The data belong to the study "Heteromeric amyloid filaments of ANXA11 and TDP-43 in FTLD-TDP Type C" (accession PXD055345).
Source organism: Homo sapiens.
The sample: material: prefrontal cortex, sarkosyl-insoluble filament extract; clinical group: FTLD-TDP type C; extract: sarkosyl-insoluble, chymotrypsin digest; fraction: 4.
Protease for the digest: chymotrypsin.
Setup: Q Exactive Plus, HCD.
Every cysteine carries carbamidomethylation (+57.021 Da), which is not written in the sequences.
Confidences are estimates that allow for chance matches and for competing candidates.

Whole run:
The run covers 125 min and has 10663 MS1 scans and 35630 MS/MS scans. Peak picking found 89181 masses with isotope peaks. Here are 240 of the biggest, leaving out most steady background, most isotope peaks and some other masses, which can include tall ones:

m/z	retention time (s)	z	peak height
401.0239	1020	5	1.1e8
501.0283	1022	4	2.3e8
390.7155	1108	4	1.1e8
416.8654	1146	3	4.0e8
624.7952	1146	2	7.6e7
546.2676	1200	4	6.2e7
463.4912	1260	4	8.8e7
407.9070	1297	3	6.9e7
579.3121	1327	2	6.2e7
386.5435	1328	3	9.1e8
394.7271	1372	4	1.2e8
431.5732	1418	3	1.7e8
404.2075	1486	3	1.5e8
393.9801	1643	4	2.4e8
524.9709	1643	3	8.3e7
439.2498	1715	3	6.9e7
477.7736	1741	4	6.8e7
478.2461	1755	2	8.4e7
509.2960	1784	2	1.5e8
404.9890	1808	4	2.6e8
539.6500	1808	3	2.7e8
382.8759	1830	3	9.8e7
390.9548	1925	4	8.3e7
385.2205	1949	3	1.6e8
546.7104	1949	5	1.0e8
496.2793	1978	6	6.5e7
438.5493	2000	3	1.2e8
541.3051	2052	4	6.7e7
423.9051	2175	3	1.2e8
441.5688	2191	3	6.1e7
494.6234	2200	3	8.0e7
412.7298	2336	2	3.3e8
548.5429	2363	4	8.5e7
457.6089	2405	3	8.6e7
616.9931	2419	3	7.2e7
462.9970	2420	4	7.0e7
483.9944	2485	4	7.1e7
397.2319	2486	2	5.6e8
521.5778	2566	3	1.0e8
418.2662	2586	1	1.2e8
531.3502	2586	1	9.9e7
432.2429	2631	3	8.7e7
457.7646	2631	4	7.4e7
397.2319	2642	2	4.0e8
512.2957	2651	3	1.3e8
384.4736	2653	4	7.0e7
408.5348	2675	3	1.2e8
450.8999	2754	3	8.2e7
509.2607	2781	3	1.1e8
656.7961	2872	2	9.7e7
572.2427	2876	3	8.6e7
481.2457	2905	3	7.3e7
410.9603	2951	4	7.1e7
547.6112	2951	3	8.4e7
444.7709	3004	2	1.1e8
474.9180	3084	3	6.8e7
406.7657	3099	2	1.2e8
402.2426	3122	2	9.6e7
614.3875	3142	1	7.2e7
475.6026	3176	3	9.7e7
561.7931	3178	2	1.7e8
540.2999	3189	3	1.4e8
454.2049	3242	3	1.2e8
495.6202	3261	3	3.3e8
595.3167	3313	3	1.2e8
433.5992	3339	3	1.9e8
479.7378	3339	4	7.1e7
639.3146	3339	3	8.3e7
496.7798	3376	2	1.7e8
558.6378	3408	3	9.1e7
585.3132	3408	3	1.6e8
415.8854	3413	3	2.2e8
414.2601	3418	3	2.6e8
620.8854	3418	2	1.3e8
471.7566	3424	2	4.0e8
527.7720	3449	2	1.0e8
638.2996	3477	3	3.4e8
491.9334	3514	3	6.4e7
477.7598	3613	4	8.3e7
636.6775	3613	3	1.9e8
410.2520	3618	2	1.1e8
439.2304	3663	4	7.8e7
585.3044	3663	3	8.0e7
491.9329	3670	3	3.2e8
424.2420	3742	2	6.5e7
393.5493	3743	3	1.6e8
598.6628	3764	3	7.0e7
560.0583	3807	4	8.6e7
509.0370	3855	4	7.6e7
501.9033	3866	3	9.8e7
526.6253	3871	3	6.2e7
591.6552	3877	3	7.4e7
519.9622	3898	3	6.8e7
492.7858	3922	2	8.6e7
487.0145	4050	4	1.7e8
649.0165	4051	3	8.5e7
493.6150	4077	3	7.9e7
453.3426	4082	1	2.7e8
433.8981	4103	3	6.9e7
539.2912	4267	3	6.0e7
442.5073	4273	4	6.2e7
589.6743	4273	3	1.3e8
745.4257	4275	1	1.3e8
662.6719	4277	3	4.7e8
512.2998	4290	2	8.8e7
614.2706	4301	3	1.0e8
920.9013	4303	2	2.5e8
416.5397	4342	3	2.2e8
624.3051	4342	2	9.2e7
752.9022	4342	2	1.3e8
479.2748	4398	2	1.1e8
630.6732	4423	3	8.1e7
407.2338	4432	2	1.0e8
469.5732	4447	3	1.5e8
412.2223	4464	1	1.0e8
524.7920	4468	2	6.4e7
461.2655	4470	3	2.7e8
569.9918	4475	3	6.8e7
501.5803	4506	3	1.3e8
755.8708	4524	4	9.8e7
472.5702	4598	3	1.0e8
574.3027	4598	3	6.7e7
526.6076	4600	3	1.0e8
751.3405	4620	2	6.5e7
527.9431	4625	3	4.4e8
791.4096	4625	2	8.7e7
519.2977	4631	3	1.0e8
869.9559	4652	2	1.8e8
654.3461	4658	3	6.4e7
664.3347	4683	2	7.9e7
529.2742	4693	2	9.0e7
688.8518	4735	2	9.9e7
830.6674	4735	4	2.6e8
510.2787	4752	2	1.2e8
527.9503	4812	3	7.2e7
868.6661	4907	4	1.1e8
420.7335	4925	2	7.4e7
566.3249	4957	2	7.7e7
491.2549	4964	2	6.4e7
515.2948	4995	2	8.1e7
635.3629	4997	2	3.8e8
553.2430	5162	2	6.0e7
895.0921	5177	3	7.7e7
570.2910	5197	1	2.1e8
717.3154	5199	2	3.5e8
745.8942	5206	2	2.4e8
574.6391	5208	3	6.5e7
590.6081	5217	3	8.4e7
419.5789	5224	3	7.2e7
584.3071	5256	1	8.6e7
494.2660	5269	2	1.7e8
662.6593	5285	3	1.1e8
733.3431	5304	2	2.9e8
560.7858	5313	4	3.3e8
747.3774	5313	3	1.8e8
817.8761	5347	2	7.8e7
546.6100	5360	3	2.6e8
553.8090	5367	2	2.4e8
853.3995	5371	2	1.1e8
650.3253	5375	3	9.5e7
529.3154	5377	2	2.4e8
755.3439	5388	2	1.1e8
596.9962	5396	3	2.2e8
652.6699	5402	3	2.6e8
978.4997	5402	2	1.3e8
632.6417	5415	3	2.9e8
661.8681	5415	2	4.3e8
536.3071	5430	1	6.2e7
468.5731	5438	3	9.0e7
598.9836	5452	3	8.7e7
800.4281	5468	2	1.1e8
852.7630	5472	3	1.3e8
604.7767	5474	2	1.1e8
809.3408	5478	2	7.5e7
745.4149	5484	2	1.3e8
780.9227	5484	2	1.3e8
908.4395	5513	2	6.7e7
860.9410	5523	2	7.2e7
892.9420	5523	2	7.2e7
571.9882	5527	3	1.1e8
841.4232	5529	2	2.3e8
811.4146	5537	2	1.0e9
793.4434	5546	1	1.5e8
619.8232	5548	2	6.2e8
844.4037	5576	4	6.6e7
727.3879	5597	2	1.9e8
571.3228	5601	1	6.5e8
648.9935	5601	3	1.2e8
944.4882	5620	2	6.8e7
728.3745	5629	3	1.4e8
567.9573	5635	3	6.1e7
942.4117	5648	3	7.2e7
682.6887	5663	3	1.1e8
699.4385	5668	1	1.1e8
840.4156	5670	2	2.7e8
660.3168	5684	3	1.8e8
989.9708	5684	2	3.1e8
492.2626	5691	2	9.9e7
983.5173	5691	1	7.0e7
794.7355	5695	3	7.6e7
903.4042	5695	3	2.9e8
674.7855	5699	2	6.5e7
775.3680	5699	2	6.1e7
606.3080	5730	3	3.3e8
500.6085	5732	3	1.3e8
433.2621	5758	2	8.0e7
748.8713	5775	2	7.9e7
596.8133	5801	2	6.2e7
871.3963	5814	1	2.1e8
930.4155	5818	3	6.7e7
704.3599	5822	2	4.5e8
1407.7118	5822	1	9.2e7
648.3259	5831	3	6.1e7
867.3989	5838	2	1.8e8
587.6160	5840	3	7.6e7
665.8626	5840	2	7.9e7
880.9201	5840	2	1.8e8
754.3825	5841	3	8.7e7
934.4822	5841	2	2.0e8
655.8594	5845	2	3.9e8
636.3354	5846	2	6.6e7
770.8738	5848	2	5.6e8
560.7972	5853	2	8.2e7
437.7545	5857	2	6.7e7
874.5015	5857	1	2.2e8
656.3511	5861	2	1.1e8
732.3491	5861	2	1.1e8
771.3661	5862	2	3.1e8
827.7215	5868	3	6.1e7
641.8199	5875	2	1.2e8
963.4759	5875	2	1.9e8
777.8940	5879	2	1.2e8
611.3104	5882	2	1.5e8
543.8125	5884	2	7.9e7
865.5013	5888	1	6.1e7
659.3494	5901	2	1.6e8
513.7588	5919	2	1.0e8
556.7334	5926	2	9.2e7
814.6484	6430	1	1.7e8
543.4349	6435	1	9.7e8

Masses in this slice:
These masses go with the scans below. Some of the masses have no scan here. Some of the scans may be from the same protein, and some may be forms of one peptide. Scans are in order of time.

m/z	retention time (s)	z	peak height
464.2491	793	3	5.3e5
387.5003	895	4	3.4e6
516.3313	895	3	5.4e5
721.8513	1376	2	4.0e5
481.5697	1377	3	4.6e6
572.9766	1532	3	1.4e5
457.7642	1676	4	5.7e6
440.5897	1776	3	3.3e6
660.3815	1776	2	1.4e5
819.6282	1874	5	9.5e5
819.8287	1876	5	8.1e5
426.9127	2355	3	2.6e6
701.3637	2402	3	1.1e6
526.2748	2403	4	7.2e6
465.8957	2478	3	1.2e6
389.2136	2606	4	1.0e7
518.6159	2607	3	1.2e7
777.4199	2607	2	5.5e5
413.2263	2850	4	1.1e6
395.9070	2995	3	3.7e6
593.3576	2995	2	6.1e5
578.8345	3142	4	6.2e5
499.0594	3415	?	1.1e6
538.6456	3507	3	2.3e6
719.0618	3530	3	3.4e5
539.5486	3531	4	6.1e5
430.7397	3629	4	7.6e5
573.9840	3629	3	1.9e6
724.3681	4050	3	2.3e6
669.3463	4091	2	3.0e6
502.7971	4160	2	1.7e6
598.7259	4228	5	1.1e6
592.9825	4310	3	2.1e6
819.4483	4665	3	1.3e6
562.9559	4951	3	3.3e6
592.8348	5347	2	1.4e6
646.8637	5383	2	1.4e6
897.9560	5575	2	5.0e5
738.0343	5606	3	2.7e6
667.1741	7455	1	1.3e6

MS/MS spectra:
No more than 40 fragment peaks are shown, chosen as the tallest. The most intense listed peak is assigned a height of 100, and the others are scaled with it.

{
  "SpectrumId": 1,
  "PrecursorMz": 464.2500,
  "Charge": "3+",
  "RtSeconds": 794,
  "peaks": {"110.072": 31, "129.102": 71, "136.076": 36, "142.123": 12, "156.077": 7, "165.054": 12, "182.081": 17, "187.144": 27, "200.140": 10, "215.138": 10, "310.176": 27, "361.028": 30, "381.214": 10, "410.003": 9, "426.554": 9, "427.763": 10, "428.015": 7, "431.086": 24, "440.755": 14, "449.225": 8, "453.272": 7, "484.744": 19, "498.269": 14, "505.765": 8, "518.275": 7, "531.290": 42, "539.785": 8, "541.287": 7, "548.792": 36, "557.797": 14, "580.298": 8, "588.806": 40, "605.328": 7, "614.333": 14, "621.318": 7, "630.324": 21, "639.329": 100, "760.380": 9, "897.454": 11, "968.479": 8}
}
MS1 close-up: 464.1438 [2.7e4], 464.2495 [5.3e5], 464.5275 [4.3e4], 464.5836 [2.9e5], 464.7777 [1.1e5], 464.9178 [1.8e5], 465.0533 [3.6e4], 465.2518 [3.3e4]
Proposed sequence: ITDHIRHHAKY (very strong, 99%)
Peak identities:
mz,ion
639.33,y10(2+)
531.29,y8(2+)
588.81,y9(2+)
136.08,imm. Y
110.07,imm. H
310.18,y2
187.14,a2
630.32,y10-H2O(2+)
182.08,y1
200.14,int. AK
381.21,y3
215.14,b2
426.55,y10(3+)
505.77,b8(2+)
518.28,y4
605.33,b10(2+)
541.29,b9(2+)

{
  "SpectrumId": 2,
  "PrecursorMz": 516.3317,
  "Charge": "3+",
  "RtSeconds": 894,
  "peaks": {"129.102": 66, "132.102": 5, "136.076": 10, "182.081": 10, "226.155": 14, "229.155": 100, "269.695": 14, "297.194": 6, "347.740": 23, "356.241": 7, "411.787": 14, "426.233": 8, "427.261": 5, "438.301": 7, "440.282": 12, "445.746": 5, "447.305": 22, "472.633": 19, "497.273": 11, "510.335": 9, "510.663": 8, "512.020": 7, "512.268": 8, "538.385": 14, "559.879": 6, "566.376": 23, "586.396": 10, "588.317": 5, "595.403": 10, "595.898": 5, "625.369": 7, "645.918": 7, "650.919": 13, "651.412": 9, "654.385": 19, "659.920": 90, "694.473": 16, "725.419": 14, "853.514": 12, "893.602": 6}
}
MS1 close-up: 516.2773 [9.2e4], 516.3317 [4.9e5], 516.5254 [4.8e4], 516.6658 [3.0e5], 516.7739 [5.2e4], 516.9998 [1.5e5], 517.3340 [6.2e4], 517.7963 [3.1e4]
Proposed sequence: RAKPIKKAPKAEPL (very strong, 99%)
Peak identities:
mz,ion
229.16,y2
659.92,b12(2+)
566.38,b5
347.74,b6(2+)
447.31,b8(2+)
654.39,y6
694.47,b6
538.39,a5
725.42,y7
226.16,int. KP
411.79,b7(2+)
650.92,b12-H2O(2+)
853.51,y8
595.40,b11(2+)
586.40,b11-H2O(2+)
651.41,b12-NH3(2+)
426.23,int. PKAE
356.24,b3
438.30,b8-H2O(2+)
559.88,b10(2+)
893.60,b8
297.19,int. AKP
132.10,y1
427.26,y8(2+)

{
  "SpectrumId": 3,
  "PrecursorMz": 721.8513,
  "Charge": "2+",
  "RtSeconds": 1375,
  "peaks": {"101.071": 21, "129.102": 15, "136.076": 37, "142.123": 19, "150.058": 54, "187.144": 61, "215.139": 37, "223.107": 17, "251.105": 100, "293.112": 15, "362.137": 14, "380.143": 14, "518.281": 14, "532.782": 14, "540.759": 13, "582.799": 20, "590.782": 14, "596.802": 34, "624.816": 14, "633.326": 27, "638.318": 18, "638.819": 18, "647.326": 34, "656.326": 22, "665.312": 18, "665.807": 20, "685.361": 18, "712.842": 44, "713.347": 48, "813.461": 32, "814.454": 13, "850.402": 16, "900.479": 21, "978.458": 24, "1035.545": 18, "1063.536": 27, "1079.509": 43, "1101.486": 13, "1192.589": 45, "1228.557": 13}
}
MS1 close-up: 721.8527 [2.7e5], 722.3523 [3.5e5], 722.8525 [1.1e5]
Proposed sequence: ITQARDKSYETM (very strong, 99%)
Peak identities:
mz,ion
251.11,y2
187.14,a2
150.06,y1
713.35,precursor-NH3(2+)
1192.59,b10
712.84,precursor-H2O(2+)
215.14,b2
136.08,imm. Y
596.80,b10(2+)
647.33,b11(2+)
813.46,b7
1063.54,b9
900.48,b8
101.07,imm. Q
638.32,b11-H2O(2+)
638.82,b11-NH3(2+)
665.31,y11(2+)
685.36,b6
293.11,int. YE
380.14,y3
362.14,y3-H2O
1228.56,y10

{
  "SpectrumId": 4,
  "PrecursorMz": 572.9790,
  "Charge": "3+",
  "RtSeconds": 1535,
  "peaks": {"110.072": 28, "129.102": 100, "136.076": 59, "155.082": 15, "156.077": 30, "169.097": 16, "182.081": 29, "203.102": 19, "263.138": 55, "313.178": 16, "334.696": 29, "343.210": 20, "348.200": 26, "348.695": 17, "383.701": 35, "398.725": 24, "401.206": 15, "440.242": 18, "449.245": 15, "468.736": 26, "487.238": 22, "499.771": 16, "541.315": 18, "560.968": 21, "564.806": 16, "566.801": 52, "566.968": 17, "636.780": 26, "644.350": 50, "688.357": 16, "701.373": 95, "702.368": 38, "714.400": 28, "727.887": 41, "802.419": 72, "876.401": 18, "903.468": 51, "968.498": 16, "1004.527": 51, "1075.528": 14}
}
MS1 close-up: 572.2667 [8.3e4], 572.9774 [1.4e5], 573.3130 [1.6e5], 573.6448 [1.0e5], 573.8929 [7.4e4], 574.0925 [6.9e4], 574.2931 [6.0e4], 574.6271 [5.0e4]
Proposed sequence: RKAANTATTTGPRQPF (strong, 90%)
Peak identities:
mz,ion
701.37,y6
802.42,y7
263.14,y2
903.47,y8
644.35,y5
727.89,b14(2+)
348.20,b7-H2O(2+)
398.73,b8-H2O(2+)
203.10,int. TT
541.32,b5
348.70,b7-NH3(2+)
566.97,precursor-H2O(3+)
499.77,b10-H2O(2+)
313.18,b6-NH3(2+)
155.08,int. GP
449.25,b9-H2O(2+)

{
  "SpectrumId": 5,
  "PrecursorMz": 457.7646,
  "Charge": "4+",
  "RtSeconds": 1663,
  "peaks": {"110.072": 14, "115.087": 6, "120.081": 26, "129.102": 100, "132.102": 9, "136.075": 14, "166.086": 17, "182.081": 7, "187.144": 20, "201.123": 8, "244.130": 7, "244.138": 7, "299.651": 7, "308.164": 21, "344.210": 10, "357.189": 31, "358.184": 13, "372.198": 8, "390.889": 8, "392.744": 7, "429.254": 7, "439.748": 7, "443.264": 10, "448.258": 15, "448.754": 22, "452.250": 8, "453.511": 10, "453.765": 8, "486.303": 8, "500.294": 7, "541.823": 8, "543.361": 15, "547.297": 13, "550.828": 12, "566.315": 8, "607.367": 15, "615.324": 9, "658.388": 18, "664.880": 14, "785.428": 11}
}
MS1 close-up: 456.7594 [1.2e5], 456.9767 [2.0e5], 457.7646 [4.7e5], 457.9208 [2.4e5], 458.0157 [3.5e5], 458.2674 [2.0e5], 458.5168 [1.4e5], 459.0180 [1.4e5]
Proposed sequence: RSQKDIEGKKDIRAAL (very strong, 99%)
Peak identities:
mz,ion
308.16,b5(2+)
658.39,y6
607.37,y11(2+)
543.36,y5
664.88,y12(2+)
550.83,y10(2+)
453.51,precursor-NH3(4+)
443.26,int. EGKK
132.10,y1
615.32,b5
372.20,b3
486.30,y9(2+)
541.82,y10-H2O(2+)
390.89,b10(3+)
453.77,precursor-NH3(4+) iso1
566.32,b15(3+)
299.65,b5-NH3(2+)
244.14,b2
500.29,b4

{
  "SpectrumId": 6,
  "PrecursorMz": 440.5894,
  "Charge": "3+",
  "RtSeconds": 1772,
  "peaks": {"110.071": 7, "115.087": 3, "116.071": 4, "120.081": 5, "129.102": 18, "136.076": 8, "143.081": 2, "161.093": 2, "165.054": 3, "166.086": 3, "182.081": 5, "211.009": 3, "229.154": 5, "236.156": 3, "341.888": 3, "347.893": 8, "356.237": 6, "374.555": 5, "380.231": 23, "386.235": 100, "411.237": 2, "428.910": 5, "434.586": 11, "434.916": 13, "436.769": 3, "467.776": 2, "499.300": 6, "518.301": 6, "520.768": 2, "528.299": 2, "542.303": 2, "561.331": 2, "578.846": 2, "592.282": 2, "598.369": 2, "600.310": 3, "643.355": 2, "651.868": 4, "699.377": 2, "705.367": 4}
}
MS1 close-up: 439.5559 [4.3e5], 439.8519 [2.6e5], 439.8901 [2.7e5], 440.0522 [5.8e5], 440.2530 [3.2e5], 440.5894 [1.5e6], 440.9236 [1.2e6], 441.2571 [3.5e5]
Proposed sequence: QRTIVIRRDY (very strong, 98%)
Peak identities:
mz,ion
434.92,precursor-NH3(3+)
434.59,precursor-H2O(3+)
136.08,imm. Y
499.30,b4
518.30,y8(2+)
182.08,y1
705.37,y5-NH3
598.37,b5
561.33,b9-NH3(2+)
411.24,y6(2+)
467.78,y7(2+)
592.28,y4-NH3

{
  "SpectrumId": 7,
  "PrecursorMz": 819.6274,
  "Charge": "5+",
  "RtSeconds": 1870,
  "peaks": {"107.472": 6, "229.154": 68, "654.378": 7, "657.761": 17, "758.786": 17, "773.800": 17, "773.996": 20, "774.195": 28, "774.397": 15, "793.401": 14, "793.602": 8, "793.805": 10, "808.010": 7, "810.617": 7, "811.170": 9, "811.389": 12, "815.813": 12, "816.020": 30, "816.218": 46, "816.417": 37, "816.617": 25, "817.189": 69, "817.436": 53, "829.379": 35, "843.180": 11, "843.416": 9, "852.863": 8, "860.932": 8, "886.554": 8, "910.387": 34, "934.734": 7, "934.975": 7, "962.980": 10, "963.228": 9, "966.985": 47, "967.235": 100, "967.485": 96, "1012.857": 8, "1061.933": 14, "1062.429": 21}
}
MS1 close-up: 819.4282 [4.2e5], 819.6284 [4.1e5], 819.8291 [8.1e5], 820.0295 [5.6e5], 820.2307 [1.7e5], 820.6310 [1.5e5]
Proposed sequence: RSSTNPADSRTEASEDDMGDKAPKRAKPIKKAPKAEPL as its M+1 isotope (weak, 60%) / something else (weak, 40%)
Peak identities:
mz,ion
229.15,y2
816.22,precursor-NH3(5+) iso1
816.42,precursor-NH3(5+) iso2
829.38,b8
910.39,b17(2+)
816.02,precursor-NH3(5+)
816.62,precursor-NH3(5+) iso3
1062.43,b20(2+) iso1
774.00,y14(2+)
657.76,y18(3+)
758.79,y21(3+)
1061.93,b20(2+)
815.81,precursor-H2O(5+)
886.55,y16(2+)
852.86,b16(2+)
654.38,y6

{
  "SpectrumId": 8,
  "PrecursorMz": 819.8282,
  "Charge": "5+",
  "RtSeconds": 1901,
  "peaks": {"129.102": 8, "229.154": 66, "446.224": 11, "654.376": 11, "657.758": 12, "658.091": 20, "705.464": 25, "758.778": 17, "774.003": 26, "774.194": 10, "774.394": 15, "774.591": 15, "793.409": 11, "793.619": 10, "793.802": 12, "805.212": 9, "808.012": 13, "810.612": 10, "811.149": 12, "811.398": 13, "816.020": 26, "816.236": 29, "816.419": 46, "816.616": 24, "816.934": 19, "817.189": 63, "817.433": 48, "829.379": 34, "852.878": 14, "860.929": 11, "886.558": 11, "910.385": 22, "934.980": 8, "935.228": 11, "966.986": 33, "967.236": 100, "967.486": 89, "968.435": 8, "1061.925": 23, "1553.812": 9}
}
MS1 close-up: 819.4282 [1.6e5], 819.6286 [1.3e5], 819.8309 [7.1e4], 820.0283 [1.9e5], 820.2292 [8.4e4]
Proposed sequence: RSSTNPADSRTEASEDDMGDKAPKRAKPIKKAPKAEPL as its M+2 isotope (weak, 60%) / something else (weak, 40%)
Peak identities:
mz,ion
229.15,y2
829.38,b8
816.02,precursor-NH3(5+)
774.00,y14(2+)
1061.93,b20(2+)
910.39,b17(2+)
658.09,y18(3+) iso1
758.78,y21(3+)
852.88,b16(2+)
657.76,y18(3+)
886.56,y16(2+)
654.38,y6

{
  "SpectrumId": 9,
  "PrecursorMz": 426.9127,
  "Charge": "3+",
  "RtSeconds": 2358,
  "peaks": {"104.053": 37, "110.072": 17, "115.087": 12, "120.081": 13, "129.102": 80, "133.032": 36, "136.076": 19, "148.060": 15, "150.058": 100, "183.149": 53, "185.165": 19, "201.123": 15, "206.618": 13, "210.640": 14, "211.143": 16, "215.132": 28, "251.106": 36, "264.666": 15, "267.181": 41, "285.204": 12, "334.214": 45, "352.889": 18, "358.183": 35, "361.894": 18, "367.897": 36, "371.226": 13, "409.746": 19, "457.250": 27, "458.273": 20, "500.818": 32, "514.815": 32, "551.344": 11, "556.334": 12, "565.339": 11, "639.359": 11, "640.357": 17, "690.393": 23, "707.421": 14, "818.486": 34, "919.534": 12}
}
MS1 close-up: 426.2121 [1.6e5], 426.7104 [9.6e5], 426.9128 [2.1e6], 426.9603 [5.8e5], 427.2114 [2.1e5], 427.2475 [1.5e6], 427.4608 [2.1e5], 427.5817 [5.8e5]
Proposed sequence: RKYLEKPITM (very strong, 98%)
Peak identities:
mz,ion
150.06,y1
104.05,imm. M
251.11,y2
818.49,b6
514.82,b8(2+)
690.39,b5
458.27,b7(2+)
136.08,imm. Y
409.75,b6(2+)
371.23,int. LEK
556.33,b9-H2O(2+)
285.20,b2
565.34,b9(2+)

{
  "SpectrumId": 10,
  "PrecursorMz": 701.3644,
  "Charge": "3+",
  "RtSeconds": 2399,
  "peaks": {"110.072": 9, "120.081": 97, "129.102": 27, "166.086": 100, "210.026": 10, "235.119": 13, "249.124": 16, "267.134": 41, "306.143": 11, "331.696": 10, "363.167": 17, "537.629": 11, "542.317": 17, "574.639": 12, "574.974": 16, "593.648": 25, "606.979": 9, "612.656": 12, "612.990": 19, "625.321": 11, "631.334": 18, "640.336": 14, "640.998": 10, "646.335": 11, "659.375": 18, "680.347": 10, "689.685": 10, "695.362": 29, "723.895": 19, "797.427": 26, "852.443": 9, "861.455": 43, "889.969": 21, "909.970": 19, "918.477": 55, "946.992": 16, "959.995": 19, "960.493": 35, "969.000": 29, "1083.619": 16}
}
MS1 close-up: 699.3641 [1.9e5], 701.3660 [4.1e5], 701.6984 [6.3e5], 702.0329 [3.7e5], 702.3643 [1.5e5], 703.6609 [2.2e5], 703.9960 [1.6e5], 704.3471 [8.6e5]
Proposed sequence: ATKAREGKLQPHEFQGGTF (strong, 90%)
Peak identities:
mz,ion
166.09,y1
120.08,imm. F
918.48,b17(2+)
861.46,b15(2+)
267.13,y2
960.49,b18-NH3(2+)
695.36,precursor-H2O(3+)
969.00,b18(2+)
797.43,b14(2+)
889.97,b16(2+)
909.97,b17-NH3(2+)
723.90,b13(2+)
960.00,b18-H2O(2+)
659.38,b12(2+)
363.17,y4-H2O
542.32,b10(2+)
1083.62,b10
249.12,y2-H2O
640.34,b6-NH3
235.12,int. PH
306.14,y3-H2O
852.44,b15-H2O(2+)
110.07,imm. H

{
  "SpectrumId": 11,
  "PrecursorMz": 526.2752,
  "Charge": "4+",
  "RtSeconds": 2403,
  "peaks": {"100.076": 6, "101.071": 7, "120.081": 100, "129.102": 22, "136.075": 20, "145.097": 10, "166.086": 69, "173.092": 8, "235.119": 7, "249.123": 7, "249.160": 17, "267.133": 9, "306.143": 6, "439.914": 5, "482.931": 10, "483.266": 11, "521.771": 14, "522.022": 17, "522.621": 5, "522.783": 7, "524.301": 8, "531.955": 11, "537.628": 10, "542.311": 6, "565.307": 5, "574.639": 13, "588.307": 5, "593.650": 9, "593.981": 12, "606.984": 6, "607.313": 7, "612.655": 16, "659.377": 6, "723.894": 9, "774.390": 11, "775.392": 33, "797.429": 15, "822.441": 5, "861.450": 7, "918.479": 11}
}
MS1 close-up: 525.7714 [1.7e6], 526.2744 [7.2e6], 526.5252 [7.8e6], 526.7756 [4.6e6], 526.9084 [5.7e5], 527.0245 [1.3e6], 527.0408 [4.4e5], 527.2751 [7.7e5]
The same neutral mass as scan 10, at another charge and at about the same time. Shared peaks include that scan's b10(2+), b12(2+), b13(2+), b14(2+), b15(2+), b17(2+), y1 and y2.
Proposed sequence: ATKAREGKLQPHEFQGGTF (very strong, 99%)
Peak identities:
mz,ion
120.08,imm. F
166.09,y1
522.02,precursor-NH3(4+)
612.66,b17(3+)
797.43,b14(2+)
521.77,precursor-H2O(4+)
574.64,b15(3+)
593.98,b16(3+) iso1
531.96,b14(3+)
483.27,b13(3+) iso1
918.48,b17(2+)
482.93,b13(3+)
145.10,a2
593.65,b16(3+)
267.13,y2
723.89,b13(2+)
173.09,b2
249.12,y2-H2O
101.07,imm. Q
861.45,b15(2+)
235.12,int. PH
306.14,y3-H2O
659.38,b12(2+)
542.31,b10(2+)
439.91,b12(3+)

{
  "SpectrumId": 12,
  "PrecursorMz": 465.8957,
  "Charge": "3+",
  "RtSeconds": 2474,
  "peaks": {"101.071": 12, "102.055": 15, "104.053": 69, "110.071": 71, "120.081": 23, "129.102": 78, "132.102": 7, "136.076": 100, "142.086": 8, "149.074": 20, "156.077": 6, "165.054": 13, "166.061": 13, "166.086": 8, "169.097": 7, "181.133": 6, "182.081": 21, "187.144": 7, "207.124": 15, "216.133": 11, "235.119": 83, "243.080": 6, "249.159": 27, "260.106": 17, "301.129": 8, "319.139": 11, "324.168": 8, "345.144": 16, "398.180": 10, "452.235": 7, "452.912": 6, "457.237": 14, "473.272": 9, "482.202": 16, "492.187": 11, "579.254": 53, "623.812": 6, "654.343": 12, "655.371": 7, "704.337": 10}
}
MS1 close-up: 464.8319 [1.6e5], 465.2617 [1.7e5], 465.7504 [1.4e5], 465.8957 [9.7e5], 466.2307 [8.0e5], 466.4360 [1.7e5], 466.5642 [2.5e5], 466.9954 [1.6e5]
Proposed sequence: MQSKQTIPHYY (very strong, 99%)
Peak identities:
mz,ion
136.08,imm. Y
235.12,int. PH
110.07,imm. H
104.05,imm. M
579.25,y4
182.08,y1
260.11,b2
345.14,y2
482.20,y3
207.12,int. PH-CO
101.07,imm. Q
319.14,a3
216.13,int. SK
704.34,b6
398.18,int. PHY
301.13,int. HY
243.08,b2-NH3
623.81,y10-H2O(2+)

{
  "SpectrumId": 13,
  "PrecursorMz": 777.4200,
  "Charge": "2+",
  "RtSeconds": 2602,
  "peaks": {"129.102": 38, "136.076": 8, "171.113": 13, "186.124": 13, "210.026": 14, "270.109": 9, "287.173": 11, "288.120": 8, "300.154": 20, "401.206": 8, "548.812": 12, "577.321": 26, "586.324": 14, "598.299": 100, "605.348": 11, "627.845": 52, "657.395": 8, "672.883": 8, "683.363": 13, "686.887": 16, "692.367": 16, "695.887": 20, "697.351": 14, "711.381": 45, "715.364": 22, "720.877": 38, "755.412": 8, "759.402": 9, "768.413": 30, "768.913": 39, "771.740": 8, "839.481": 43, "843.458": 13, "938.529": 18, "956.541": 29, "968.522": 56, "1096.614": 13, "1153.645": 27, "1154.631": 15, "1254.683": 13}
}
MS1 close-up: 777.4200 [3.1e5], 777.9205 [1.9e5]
Proposed sequence: LGETGKEKLPRYY (very strong, 99%)
Peak identities:
mz,ion
598.30,y4
968.52,y7
627.85,y10(2+)
711.38,y5
839.48,y6
768.91,precursor-NH3(2+)
720.88,y12(2+)
768.41,precursor-H2O(2+)
956.54,b9
1153.65,y9
577.32,y9(2+)
715.36,b7
300.15,b3
938.53,b9-H2O
692.37,y11(2+)
686.89,b12(2+)
586.32,b6
697.35,b7-H2O
171.11,b2
1096.61,y8
186.12,int. GK
843.46,b8
683.36,y11-H2O(2+)
1254.68,y10
548.81,y8(2+)
287.17,int. TGK
605.35,b11(2+)
270.11,int. GET-H2O
401.21,b4
288.12,int. GET
136.08,imm. Y

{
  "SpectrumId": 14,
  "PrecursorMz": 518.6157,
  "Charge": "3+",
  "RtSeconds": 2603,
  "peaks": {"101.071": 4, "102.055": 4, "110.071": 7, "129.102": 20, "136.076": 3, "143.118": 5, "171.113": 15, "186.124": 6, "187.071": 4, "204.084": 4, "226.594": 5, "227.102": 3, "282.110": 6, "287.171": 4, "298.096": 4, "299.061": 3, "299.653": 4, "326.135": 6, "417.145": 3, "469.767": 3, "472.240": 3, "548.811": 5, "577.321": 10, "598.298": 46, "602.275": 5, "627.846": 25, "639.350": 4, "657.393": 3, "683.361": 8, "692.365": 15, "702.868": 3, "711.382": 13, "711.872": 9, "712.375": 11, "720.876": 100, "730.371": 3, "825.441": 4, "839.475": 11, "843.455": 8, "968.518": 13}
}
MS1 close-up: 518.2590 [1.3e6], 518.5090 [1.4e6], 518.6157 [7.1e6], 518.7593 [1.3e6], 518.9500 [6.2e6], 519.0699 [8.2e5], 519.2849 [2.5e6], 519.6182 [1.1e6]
Same neutral mass as scan 13, at another charge and at about the same time. The peaks in common include scan 13's y5, y6, y7, y8(2+), y9(2+), y10(2+), y11(2+) and y12(2+).
Proposed sequence: LGETGKEKLPRYY (very strong, 99%)
Peak identities:
mz,ion
720.88,y12(2+)
598.30,y4
627.85,y10(2+)
171.11,b2
692.37,y11(2+)
968.52,y7
711.38,y5
712.38,y12-H2O(2+) iso1
839.48,y6
577.32,y9(2+)
711.87,y12-H2O(2+)
843.46,b8
683.36,y11-H2O(2+)
186.12,int. GK
143.12,a2
548.81,y8(2+)
299.65,y4(2+)
102.06,imm. E
287.17,int. TGK
187.07,int. GE
825.44,b8-H2O
136.08,imm. Y
469.77,b9-H2O(2+)

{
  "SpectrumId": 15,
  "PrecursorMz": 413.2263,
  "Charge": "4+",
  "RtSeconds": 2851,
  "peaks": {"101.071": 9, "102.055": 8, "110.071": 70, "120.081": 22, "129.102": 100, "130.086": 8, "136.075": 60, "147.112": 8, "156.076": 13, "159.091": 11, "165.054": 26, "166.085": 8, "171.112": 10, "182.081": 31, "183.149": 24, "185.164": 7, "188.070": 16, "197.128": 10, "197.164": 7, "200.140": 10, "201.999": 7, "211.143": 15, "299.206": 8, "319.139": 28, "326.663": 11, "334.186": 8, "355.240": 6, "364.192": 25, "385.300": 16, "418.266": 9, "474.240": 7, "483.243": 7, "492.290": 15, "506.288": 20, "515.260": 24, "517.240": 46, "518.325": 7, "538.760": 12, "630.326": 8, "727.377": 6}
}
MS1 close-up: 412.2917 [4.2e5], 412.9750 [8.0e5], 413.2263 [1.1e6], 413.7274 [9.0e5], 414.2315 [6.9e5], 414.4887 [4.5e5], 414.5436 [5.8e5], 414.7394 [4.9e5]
Proposed sequence: AKVLGSQEALHPVHY as its M+1 isotope (very strong, 99%)
Peak identities:
mz,ion
110.07,imm. H
136.08,imm. Y
182.08,y1
319.14,y2
515.26,y4
538.76,y9-NH3(2+)
326.66,y5(2+)
200.14,b2
101.07,imm. Q
102.06,imm. E
334.19,int. HPV
299.21,b3
474.24,y8-H2O(2+)
483.24,y8(2+)

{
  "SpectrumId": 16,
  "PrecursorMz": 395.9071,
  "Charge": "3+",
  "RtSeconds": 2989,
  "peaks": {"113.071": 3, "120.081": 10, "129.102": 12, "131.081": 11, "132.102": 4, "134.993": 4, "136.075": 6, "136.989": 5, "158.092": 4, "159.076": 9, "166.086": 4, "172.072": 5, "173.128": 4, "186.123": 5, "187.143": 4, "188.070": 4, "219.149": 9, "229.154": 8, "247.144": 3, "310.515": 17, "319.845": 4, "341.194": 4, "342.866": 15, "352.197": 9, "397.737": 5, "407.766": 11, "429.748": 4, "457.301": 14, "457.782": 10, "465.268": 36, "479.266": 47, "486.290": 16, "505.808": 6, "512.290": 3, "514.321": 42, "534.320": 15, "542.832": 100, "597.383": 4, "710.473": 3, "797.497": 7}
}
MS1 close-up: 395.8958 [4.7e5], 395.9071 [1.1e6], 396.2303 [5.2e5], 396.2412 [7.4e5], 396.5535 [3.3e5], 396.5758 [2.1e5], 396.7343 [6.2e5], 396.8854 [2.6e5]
Proposed sequence: TGNVSIRGRIL (very strong, 99%)
Peak identities:
mz,ion
542.83,y10(2+)
514.32,y9(2+)
534.32,y10-NH3(2+)
457.30,y8(2+)
407.77,y7(2+)
131.08,a2
159.08,b2
797.50,y7-NH3
505.81,y9-NH3(2+)
172.07,int. GN
597.38,y5-NH3
132.10,y1
710.47,y6-NH3

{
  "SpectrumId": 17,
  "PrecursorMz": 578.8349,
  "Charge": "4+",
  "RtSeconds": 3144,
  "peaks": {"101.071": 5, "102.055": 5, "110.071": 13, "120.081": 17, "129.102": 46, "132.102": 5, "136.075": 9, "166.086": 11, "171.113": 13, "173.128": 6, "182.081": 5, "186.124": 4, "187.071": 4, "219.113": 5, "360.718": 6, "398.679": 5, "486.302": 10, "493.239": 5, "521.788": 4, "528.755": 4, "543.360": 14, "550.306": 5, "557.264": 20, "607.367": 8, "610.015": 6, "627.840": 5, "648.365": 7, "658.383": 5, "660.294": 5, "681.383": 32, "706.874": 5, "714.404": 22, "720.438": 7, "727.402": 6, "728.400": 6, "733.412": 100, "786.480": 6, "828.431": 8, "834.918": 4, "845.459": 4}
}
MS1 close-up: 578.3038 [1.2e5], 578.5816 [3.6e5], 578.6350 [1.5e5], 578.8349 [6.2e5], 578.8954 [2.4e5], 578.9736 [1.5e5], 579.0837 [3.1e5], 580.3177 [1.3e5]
Proposed sequence: IGVVN[+0.9840]RSQKDIEGKKDIRAAL as its M+1 isotope (weak, 50%) / IGVVNRSQKDIEGKKDIRAAL as its M+2 isotope (very weak, 30%) / IGVVNRSQ[+0.9840]KDIEGKKDIRAAL as its M+1 isotope (very weak, 10%)
The 1 Da shift has two readings: isotope or deamidation.
Peak identities, assuming the first:
mz,ion
733.41,y20(3+)
681.38,y18(3+)
714.40,y19(3+)
543.36,y5
171.11,b2
486.30,y9(2+)
607.37,y11(2+)
648.37,y17(3+)
728.40,b7 iso1
786.48,y7
610.02,y16(3+)
727.40,b7
102.06,imm. E
658.38,y6
101.07,imm. Q
132.10,y1
186.12,int. GK
187.07,int. EG

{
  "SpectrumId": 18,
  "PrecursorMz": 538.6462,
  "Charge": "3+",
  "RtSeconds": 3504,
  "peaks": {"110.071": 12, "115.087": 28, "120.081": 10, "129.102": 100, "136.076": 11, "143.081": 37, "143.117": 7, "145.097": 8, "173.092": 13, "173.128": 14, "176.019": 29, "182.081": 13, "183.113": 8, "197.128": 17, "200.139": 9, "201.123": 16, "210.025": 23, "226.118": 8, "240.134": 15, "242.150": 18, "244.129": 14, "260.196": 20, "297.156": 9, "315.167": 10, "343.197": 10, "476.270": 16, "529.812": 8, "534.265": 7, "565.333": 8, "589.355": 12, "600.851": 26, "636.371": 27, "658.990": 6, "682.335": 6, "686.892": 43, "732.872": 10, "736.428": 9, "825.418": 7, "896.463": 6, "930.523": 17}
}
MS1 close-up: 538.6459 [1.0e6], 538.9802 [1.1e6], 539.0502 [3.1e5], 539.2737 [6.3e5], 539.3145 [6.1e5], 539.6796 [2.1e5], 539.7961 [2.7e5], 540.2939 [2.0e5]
Proposed sequence: AAVTAAAKGQGVLSEKL (very strong, 99%)
Peak identities:
mz,ion
686.89,y14(2+)
143.08,b2
115.09,a2
636.37,y13(2+)
600.85,y12(2+)
260.20,y2
242.15,b3
930.52,y9
476.27,y4
201.12,int. VT
173.13,int. VT-CO
244.13,int. TAA
173.09,int. TA
589.36,y5
343.20,b4
315.17,int. TAAA
200.14,int. AK
736.43,y15(2+)
565.33,y11(2+)
183.11,int. VT-H2O
145.10,int. TA-CO
226.12,int. TAA-H2O
529.81,y10(2+)

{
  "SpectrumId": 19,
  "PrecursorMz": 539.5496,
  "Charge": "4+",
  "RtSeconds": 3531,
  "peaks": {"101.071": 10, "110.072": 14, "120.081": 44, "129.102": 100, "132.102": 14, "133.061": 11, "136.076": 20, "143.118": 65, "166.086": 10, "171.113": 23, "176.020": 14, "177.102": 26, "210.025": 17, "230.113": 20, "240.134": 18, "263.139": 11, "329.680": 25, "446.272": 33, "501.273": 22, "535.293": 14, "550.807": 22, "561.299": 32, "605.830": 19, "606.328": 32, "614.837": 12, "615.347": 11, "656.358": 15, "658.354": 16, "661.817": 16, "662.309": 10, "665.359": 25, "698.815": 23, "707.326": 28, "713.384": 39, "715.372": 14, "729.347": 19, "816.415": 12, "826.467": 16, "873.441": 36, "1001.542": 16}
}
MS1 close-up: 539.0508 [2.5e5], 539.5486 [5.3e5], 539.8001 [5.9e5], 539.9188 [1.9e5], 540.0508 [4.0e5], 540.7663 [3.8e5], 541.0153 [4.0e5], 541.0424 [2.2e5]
Proposed sequence: AVEKGIDLTQVKGTGPDGRIT (very strong, 99%)
Peak identities:
mz,ion
143.12,a2
713.38,b7
873.44,y9
446.27,y4
606.33,y12-NH3(2+)
561.30,y5
665.36,y13(2+)
329.68,y6(2+)
171.11,b2
501.27,y10(2+)
550.81,y11(2+)
230.11,int. TQ
605.83,y12-H2O(2+)
826.47,b8
1001.54,y10
658.35,y6
656.36,y13-H2O(2+)
535.29,precursor-NH3(4+)
715.37,y7
614.84,y12(2+)
816.42,y8
101.07,imm. Q

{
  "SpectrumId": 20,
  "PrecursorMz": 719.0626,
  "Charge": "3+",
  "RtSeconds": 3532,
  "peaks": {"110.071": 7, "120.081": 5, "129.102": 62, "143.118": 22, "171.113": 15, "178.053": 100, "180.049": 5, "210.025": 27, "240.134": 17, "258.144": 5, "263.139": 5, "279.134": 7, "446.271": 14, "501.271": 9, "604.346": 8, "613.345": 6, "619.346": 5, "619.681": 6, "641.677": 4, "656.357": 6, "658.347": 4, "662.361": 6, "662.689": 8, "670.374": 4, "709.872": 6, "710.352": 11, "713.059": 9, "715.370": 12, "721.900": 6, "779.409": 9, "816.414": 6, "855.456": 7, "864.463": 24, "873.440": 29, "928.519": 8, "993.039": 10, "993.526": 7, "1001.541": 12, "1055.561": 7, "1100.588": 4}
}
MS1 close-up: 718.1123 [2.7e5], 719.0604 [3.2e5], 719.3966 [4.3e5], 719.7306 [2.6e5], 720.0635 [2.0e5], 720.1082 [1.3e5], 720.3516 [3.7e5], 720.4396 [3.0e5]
Same neutral mass as scan 19, at another charge and at about the same time. Shared peaks include that scan's b2, y4, y6, y7, y8, y9, y10 and y10(2+).
Proposed sequence: AVEKGIDLTQVKGTGPDGRIT (very strong, 99%)
Peak identities:
mz,ion
873.44,y9
864.46,y17(2+)
143.12,a2
240.13,int. EK-H2O
171.11,b2
446.27,y4
715.37,y7
1001.54,y10
993.04,y19(2+)
713.06,precursor-H2O(3+)
779.41,y15(2+)
501.27,y10(2+)
662.69,y19(3+) iso1
928.52,y18(2+)
855.46,b17(2+)
1055.56,b10
656.36,y13-H2O(2+)
619.68,y18(3+) iso1
816.41,y8
662.36,y19(3+)
721.90,y14(2+)
258.14,int. EK
619.35,y18(3+)
670.37,b13(2+)
1100.59,y11
658.35,y6

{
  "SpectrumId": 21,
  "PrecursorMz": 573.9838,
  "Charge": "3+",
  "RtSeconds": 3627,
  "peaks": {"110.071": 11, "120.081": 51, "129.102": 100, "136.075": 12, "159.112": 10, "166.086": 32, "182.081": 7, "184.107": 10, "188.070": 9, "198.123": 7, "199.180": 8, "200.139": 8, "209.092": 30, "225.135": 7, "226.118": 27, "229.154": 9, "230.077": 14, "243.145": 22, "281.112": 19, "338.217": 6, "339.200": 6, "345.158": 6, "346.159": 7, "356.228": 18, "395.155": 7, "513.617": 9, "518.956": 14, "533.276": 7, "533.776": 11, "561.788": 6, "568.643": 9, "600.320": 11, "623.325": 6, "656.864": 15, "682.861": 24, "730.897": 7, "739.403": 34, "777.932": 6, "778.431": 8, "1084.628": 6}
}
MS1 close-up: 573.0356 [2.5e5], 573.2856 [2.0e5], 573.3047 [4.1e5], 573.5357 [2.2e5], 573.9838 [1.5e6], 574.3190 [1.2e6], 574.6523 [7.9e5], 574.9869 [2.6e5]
Proposed sequence: NKILEGRSKISVNDF (strong, 90%)
Peak identities:
mz,ion
120.08,imm. F
739.40,y13(2+)
166.09,y1
226.12,b2-NH3
682.86,y12(2+)
243.15,b2
281.11,y2
356.23,b3
230.08,int. ND
778.43,b14(2+) iso1
225.14,b2-H2O
730.90,y13-NH3(2+)
395.16,y3
339.20,b3-NH3
338.22,b3-H2O
777.93,b14(2+)

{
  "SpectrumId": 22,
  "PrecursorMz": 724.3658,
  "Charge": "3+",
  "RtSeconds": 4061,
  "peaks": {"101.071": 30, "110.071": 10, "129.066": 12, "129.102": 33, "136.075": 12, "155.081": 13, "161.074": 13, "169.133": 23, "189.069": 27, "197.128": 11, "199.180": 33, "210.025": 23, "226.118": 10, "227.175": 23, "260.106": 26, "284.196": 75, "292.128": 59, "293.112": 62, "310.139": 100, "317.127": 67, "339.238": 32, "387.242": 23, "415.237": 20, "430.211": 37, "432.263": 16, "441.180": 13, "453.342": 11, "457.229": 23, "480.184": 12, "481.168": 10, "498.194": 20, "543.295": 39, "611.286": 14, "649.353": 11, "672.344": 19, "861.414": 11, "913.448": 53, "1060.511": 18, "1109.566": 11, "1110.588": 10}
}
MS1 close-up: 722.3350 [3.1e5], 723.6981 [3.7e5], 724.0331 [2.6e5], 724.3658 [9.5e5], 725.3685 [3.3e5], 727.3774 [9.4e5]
Proposed sequence: GAAPQAEHQGLPVPGSPGGQKW as its M+2 isotope (weak, 60%) / something else (weak, 40%)
Peak identities:
mz,ion
913.45,y9
101.07,a2
457.23,y9(2+)
672.34,y6
1060.51,b11
129.07,b2
1109.57,y11
110.07,imm. H

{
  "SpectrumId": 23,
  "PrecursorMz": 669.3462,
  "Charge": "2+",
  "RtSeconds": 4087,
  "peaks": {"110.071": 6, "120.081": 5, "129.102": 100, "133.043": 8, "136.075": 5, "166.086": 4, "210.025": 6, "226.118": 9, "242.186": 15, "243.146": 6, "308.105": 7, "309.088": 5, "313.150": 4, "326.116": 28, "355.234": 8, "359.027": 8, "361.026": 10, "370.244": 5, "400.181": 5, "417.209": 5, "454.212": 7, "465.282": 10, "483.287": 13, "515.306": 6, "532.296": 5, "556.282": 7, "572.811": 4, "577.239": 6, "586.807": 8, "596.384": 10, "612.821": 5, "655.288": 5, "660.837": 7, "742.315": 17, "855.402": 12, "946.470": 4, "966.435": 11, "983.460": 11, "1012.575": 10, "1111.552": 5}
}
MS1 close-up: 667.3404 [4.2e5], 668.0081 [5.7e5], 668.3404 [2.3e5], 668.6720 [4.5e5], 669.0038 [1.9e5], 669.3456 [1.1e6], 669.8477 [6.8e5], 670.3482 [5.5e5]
Proposed sequence: [+42.0106]-ALKQISSNKCF (very strong, 99%)
Peak identities:
mz,ion
326.12,y2
742.32,y6
242.19,int. LK
483.29,b4
855.40,y7
983.46,y8
966.44,y8-NH3
465.28,b4-H2O
1012.58,b9
355.23,b3
133.04,imm. C(cam)
586.81,b10(2+)
556.28,y9(2+)
660.84,precursor-NH3(2+)
454.21,y3
308.11,y2-H2O
243.15,int. NK
655.29,y5
120.08,imm. F
1111.55,y9
370.24,int. LKQ
417.21,int. SSNK
612.82,y10(2+)
166.09,y1

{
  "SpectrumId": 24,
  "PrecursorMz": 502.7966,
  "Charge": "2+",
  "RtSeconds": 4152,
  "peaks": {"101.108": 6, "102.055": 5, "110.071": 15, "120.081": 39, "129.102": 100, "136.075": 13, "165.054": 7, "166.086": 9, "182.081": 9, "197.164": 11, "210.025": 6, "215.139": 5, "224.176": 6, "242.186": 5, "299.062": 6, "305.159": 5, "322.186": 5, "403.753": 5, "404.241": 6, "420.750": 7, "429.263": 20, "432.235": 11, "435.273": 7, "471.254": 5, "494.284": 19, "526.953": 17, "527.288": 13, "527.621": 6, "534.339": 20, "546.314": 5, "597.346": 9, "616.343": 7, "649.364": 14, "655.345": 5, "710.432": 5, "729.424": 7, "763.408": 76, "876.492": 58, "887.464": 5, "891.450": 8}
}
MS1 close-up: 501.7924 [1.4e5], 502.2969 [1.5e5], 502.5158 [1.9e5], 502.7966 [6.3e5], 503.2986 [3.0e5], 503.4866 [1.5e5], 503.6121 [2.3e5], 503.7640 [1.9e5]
Proposed sequence: KLNDVIRF (very strong, 99%)
Peak identities:
mz,ion
763.41,y6
876.49,y7
120.08,imm. F
534.34,y4
494.28,precursor-NH3(2+)
649.36,y5
166.09,y1
435.27,y3
101.11,a1
224.18,b2-H2O
242.19,b2
322.19,y2
305.16,y2-NH3
471.25,b4

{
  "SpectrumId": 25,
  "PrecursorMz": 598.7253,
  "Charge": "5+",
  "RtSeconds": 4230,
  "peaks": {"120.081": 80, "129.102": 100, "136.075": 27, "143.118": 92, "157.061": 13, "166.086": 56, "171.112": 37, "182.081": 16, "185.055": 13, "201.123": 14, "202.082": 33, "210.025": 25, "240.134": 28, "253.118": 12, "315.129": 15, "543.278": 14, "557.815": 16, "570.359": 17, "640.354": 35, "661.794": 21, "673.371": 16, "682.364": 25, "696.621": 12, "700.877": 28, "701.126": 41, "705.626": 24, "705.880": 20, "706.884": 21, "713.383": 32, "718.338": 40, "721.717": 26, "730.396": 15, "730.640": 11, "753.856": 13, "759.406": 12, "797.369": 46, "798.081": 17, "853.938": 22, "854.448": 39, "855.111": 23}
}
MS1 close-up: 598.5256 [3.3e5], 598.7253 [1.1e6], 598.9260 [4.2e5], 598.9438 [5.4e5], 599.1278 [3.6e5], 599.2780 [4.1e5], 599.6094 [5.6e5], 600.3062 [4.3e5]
Proposed sequence: AVEKGIDLTQVKGTGPDGRITKKDIDSF as its M+1 isotope (strong, 90%)
Peak identities:
mz,ion
143.12,a2
120.08,imm. F
166.09,y1
854.45,y24(3+)
171.11,b2
640.35,y11(2+)
713.38,b7
721.72,y20(3+)
853.94,y16(2+)
253.12,y2
759.41,y21(3+)

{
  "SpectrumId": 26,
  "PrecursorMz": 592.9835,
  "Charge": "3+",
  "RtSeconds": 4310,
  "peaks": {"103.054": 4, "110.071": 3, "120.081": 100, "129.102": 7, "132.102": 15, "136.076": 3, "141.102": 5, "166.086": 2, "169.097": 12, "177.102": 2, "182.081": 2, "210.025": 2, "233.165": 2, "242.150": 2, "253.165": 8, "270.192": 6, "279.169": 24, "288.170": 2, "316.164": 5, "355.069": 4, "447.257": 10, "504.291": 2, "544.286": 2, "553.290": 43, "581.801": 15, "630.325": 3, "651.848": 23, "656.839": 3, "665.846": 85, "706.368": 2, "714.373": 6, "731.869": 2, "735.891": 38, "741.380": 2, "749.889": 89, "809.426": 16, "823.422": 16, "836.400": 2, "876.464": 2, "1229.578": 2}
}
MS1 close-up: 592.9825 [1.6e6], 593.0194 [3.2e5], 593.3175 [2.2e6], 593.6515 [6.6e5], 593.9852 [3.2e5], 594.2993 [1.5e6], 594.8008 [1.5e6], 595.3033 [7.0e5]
Proposed sequence: LRPGRSPEPDGPAPAFL (very strong, 99%)
Peak identities:
mz,ion
120.08,imm. F
749.89,b15(2+)
665.85,b13(2+)
553.29,b10(2+)
279.17,y2
823.42,b16(2+)
581.80,b11(2+)
132.10,y1
169.10,int. PA
447.26,y4
253.17,b2-NH3
714.37,b14(2+)
270.19,b2
141.10,int. PA-CO
316.16,int. PAF
630.33,b12(2+)
656.84,b13-H2O(2+)
741.38,b15-NH3(2+)
544.29,b10-H2O(2+)
876.46,b8-NH3

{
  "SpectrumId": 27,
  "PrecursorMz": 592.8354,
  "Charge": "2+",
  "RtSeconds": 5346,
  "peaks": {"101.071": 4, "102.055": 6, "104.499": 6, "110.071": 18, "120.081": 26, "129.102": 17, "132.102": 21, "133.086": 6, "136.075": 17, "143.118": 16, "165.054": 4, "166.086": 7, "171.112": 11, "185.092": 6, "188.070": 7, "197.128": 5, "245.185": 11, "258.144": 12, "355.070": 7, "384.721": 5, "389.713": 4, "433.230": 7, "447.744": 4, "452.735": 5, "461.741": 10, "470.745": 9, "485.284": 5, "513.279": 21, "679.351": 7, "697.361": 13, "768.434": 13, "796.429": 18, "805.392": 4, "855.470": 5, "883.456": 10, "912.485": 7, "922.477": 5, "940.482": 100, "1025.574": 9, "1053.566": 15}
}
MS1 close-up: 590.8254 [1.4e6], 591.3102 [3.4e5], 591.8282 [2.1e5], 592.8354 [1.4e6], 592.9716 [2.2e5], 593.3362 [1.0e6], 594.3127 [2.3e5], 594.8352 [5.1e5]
Proposed sequence: ERNLPSVSGLL (very strong, 99%)
Peak identities:
mz,ion
940.48,b9
132.10,y1
513.28,b4
796.43,b7
143.12,int. GL-CO
1053.57,b10
768.43,a7
697.36,b6
258.14,int. SGL
245.19,y2
171.11,int. GL
883.46,b8
461.74,b9-H2O(2+)
1025.57,a10
470.75,b9(2+)
679.35,b6-H2O
912.49,a9
433.23,b8-H2O(2+)
102.06,a1
185.09,int. PS
485.28,a4
922.48,b9-H2O
855.47,a8
389.71,b7-H2O(2+)

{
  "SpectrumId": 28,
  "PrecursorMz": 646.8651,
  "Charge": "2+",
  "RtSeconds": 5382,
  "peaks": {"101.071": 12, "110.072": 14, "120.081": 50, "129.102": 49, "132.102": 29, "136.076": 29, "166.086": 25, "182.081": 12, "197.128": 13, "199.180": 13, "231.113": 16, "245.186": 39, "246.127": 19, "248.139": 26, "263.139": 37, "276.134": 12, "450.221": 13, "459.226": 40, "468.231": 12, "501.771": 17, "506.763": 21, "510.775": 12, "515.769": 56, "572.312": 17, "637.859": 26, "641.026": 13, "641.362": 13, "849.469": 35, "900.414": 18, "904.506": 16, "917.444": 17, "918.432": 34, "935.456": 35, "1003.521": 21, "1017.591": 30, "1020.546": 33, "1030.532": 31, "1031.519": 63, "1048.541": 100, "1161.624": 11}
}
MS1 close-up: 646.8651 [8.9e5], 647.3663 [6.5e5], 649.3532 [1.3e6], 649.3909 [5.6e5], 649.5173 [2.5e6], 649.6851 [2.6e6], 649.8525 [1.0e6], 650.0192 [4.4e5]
Proposed sequence: QFISRESSLIL (very strong, 99%)
Peak identities:
mz,ion
1048.54,b9
1031.52,b9-NH3
515.77,b9-H2O(2+)
120.08,imm. F
459.23,b4-NH3
245.19,y2
935.46,b8
918.43,b8-NH3
1020.55,a9
1030.53,b9-H2O
1017.59,y9
132.10,y1
248.14,a2
637.86,precursor-H2O(2+)
572.31,b10-H2O(2+)
917.44,b8-H2O
904.51,y8
101.07,a1
276.13,b2
468.23,b8(2+)
1161.62,b10

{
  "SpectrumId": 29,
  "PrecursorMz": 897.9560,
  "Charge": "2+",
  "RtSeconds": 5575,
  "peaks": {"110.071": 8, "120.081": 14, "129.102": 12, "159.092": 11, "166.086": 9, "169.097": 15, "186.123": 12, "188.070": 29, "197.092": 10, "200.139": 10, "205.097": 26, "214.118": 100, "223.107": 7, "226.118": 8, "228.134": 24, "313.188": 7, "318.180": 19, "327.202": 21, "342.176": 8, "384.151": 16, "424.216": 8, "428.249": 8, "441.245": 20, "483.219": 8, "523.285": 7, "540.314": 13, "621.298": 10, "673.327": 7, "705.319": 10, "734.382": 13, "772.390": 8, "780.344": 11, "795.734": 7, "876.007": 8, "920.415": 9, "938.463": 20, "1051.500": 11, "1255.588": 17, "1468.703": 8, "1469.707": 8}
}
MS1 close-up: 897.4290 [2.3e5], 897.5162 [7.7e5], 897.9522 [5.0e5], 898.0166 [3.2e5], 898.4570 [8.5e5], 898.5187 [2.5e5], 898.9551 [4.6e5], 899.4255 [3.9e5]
Proposed sequence: VNINVTSEPHEVSALW (strong, 90%)
Peak identities:
mz,ion
214.12,b2
205.10,y1
228.13,int. NI
327.20,b3
938.46,y8
441.25,b4
318.18,y2
1255.59,y11
540.31,b5
186.12,a2
159.09,imm. W
200.14,int. NI-CO
197.09,b2-NH3
621.30,int. PHEVSA
1469.71,y13 iso1
110.07,imm. H
424.22,b4-NH3
342.18,int. NIN
428.25,int. INVT
1468.70,y13
523.29,b5-NH3

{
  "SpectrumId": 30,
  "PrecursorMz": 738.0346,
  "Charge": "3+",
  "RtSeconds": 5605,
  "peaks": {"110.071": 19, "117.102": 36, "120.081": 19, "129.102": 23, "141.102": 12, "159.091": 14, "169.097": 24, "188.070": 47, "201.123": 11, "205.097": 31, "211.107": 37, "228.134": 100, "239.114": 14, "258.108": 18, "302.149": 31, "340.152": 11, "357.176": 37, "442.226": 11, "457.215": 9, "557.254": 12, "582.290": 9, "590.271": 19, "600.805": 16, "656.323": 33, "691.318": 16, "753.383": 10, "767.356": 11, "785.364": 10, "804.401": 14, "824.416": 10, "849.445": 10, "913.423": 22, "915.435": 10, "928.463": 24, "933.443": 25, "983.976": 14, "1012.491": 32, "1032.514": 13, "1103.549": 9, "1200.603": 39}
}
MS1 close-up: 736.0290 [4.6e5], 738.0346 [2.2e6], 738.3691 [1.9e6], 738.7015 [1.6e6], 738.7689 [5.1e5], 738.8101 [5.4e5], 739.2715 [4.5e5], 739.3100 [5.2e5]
Proposed sequence: VQEPESKDVPAVEITHTFW (very strong, 99%)
Peak identities:
mz,ion
228.13,b2
1200.60,y10
357.18,b3
211.11,b2-NH3
656.32,int. PESKDV
1012.49,b9
205.10,y1
933.44,y7
928.46,y16(2+)
169.10,int. PA
913.42,b8
110.07,imm. H
590.27,y4
120.08,imm. F
258.11,int. QE
691.32,y5
600.81,y10(2+)
239.11,int. TH
804.40,y6
159.09,imm. W
983.98,y17-H2O(2+)
1032.51,y8
141.10,int. PA-CO
557.25,int. PESKD
442.23,int. PESK
340.15,b3-NH3
915.44,y7-H2O
457.22,b8(2+)
1103.55,y9

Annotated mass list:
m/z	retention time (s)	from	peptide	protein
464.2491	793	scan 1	ITDHIRHHAKY	ESD
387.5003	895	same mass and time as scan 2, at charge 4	RAKPIKKAPKAEPL	REEP2 (or a close relative)
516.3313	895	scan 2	RAKPIKKAPKAEPL	REEP2 (or a close relative)
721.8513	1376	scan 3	ITQARDKSYETM	REEP2 (or a close relative)
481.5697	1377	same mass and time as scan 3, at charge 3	ITQARDKSYETM	REEP2 (or a close relative)
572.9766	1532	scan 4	RKAANTATTTGPRQPF	CEP170B
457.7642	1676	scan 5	RSQKDIEGKKDIRAAL	DNM2
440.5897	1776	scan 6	QRTIVIRRDY	RPS11
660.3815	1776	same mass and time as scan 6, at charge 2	QRTIVIRRDY	RPS11
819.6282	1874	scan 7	RSSTNPADSRTEASEDDMGDKAPKRAKPIKKAPKAEPL as its M+1 isotope (uncertain)	REEP2 (or a close relative), if the peptide is right
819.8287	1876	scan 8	RSSTNPADSRTEASEDDMGDKAPKRAKPIKKAPKAEPL as its M+2 isotope (uncertain)	REEP2 (or a close relative), if the peptide is right
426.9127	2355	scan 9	RKYLEKPITM	DLAT
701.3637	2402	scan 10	ATKAREGKLQPHEFQGGTF	DLAT
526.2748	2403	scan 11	ATKAREGKLQPHEFQGGTF	DLAT
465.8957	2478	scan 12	MQSKQTIPHYY	DLAT
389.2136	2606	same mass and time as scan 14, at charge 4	LGETGKEKLPRYY	RPS11
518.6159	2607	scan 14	LGETGKEKLPRYY	RPS11
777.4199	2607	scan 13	LGETGKEKLPRYY	RPS11
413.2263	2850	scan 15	AKVLGSQEALHPVHY as its M+1 isotope	MAOA
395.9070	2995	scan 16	TGNVSIRGRIL	RPS11
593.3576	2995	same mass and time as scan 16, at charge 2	TGNVSIRGRIL	RPS11
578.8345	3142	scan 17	IGVVN[+0.9840]RSQKDIEGKKDIRAAL as its M+1 isotope (uncertain)	DNM2
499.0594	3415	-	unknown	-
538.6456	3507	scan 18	AAVTAAAKGQGVLSEKL	REEP2
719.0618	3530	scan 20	AVEKGIDLTQVKGTGPDGRIT	DLAT
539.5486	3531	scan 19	AVEKGIDLTQVKGTGPDGRIT	DLAT
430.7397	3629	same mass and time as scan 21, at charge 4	NKILEGRSKISVNDF	DLAT
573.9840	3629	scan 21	NKILEGRSKISVNDF	DLAT
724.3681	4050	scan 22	GAAPQAEHQGLPVPGSPGGQKW as its M+2 isotope (uncertain)	CEP170B, if the peptide is right
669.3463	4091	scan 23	[+42.0106]-ALKQISSNKCF	ESD
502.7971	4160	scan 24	KLNDVIRF	CEP170B
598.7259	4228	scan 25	AVEKGIDLTQVKGTGPDGRITKKDIDSF as its M+1 isotope	DLAT
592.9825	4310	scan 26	LRPGRSPEPDGPAPAFL	CEP170B
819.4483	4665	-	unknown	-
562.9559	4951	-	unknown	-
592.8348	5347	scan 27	ERNLPSVSGLL	MAOA
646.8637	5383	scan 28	QFISRESSLIL	DNM2
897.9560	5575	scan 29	VNINVTSEPHEVSALW	MAOA
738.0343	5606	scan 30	VQEPESKDVPAVEITHTFW	MAOA
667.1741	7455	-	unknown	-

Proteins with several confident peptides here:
- Scans 1 and 23: 2 peptides of S-formylglutathione hydrolase (ESD, P10768). These scans cover residues 2-12 and 269-279 of its 282 residues.
- Scans 2, 3 and 18: 3 peptides of Isoform 2 of Receptor expression-enhancing protein 2 (REEP2, Q9BRK0-2). These scans cover residues 107-118, 132-148 and 221-234 of its 254 residues. 2 of the peptides could also come from a close relative. Scans 7 and 8 may belong here too.
- Scans 4, 24 and 26: 3 peptides of Centrosomal protein of 170 kDa protein B (CEP170B, Q9Y4F5). These scans cover residues 82-89, 848-864 and 1219-1234 of its 1589 residues. Scan 22 may belong here too.
- Scans 5, 17 and 28: 3 peptides of Dynamin-2 (DNM2, P50570). These scans cover residues 162-172 and 232-252 of its 870 residues.
- Scans 6, 13, 14 and 16: 3 peptides of Small ribosomal subunit protein uS17 (RPS11, P62280). These scans cover residues 25-37, 63-73 and 83-92 of its 158 residues.
- Scans 9, 10, 11, 12, 19, 20, 21 and 25: 6 peptides of Dihydrolipoyllysine-residue acetyltransferase component of pyruvate dehydrogenase complex, mitochondrial (DLAT, P10515). These scans cover residues 365-392, 437-447, 465-479, 545-563 and 636-645 of its 647 residues.
- Scans 15, 27, 29 and 30: 4 peptides of Amine oxidase [flavin-containing] A (MAOA, P21397). These scans cover residues 178-193, 378-392 and 473-502 of its 527 residues.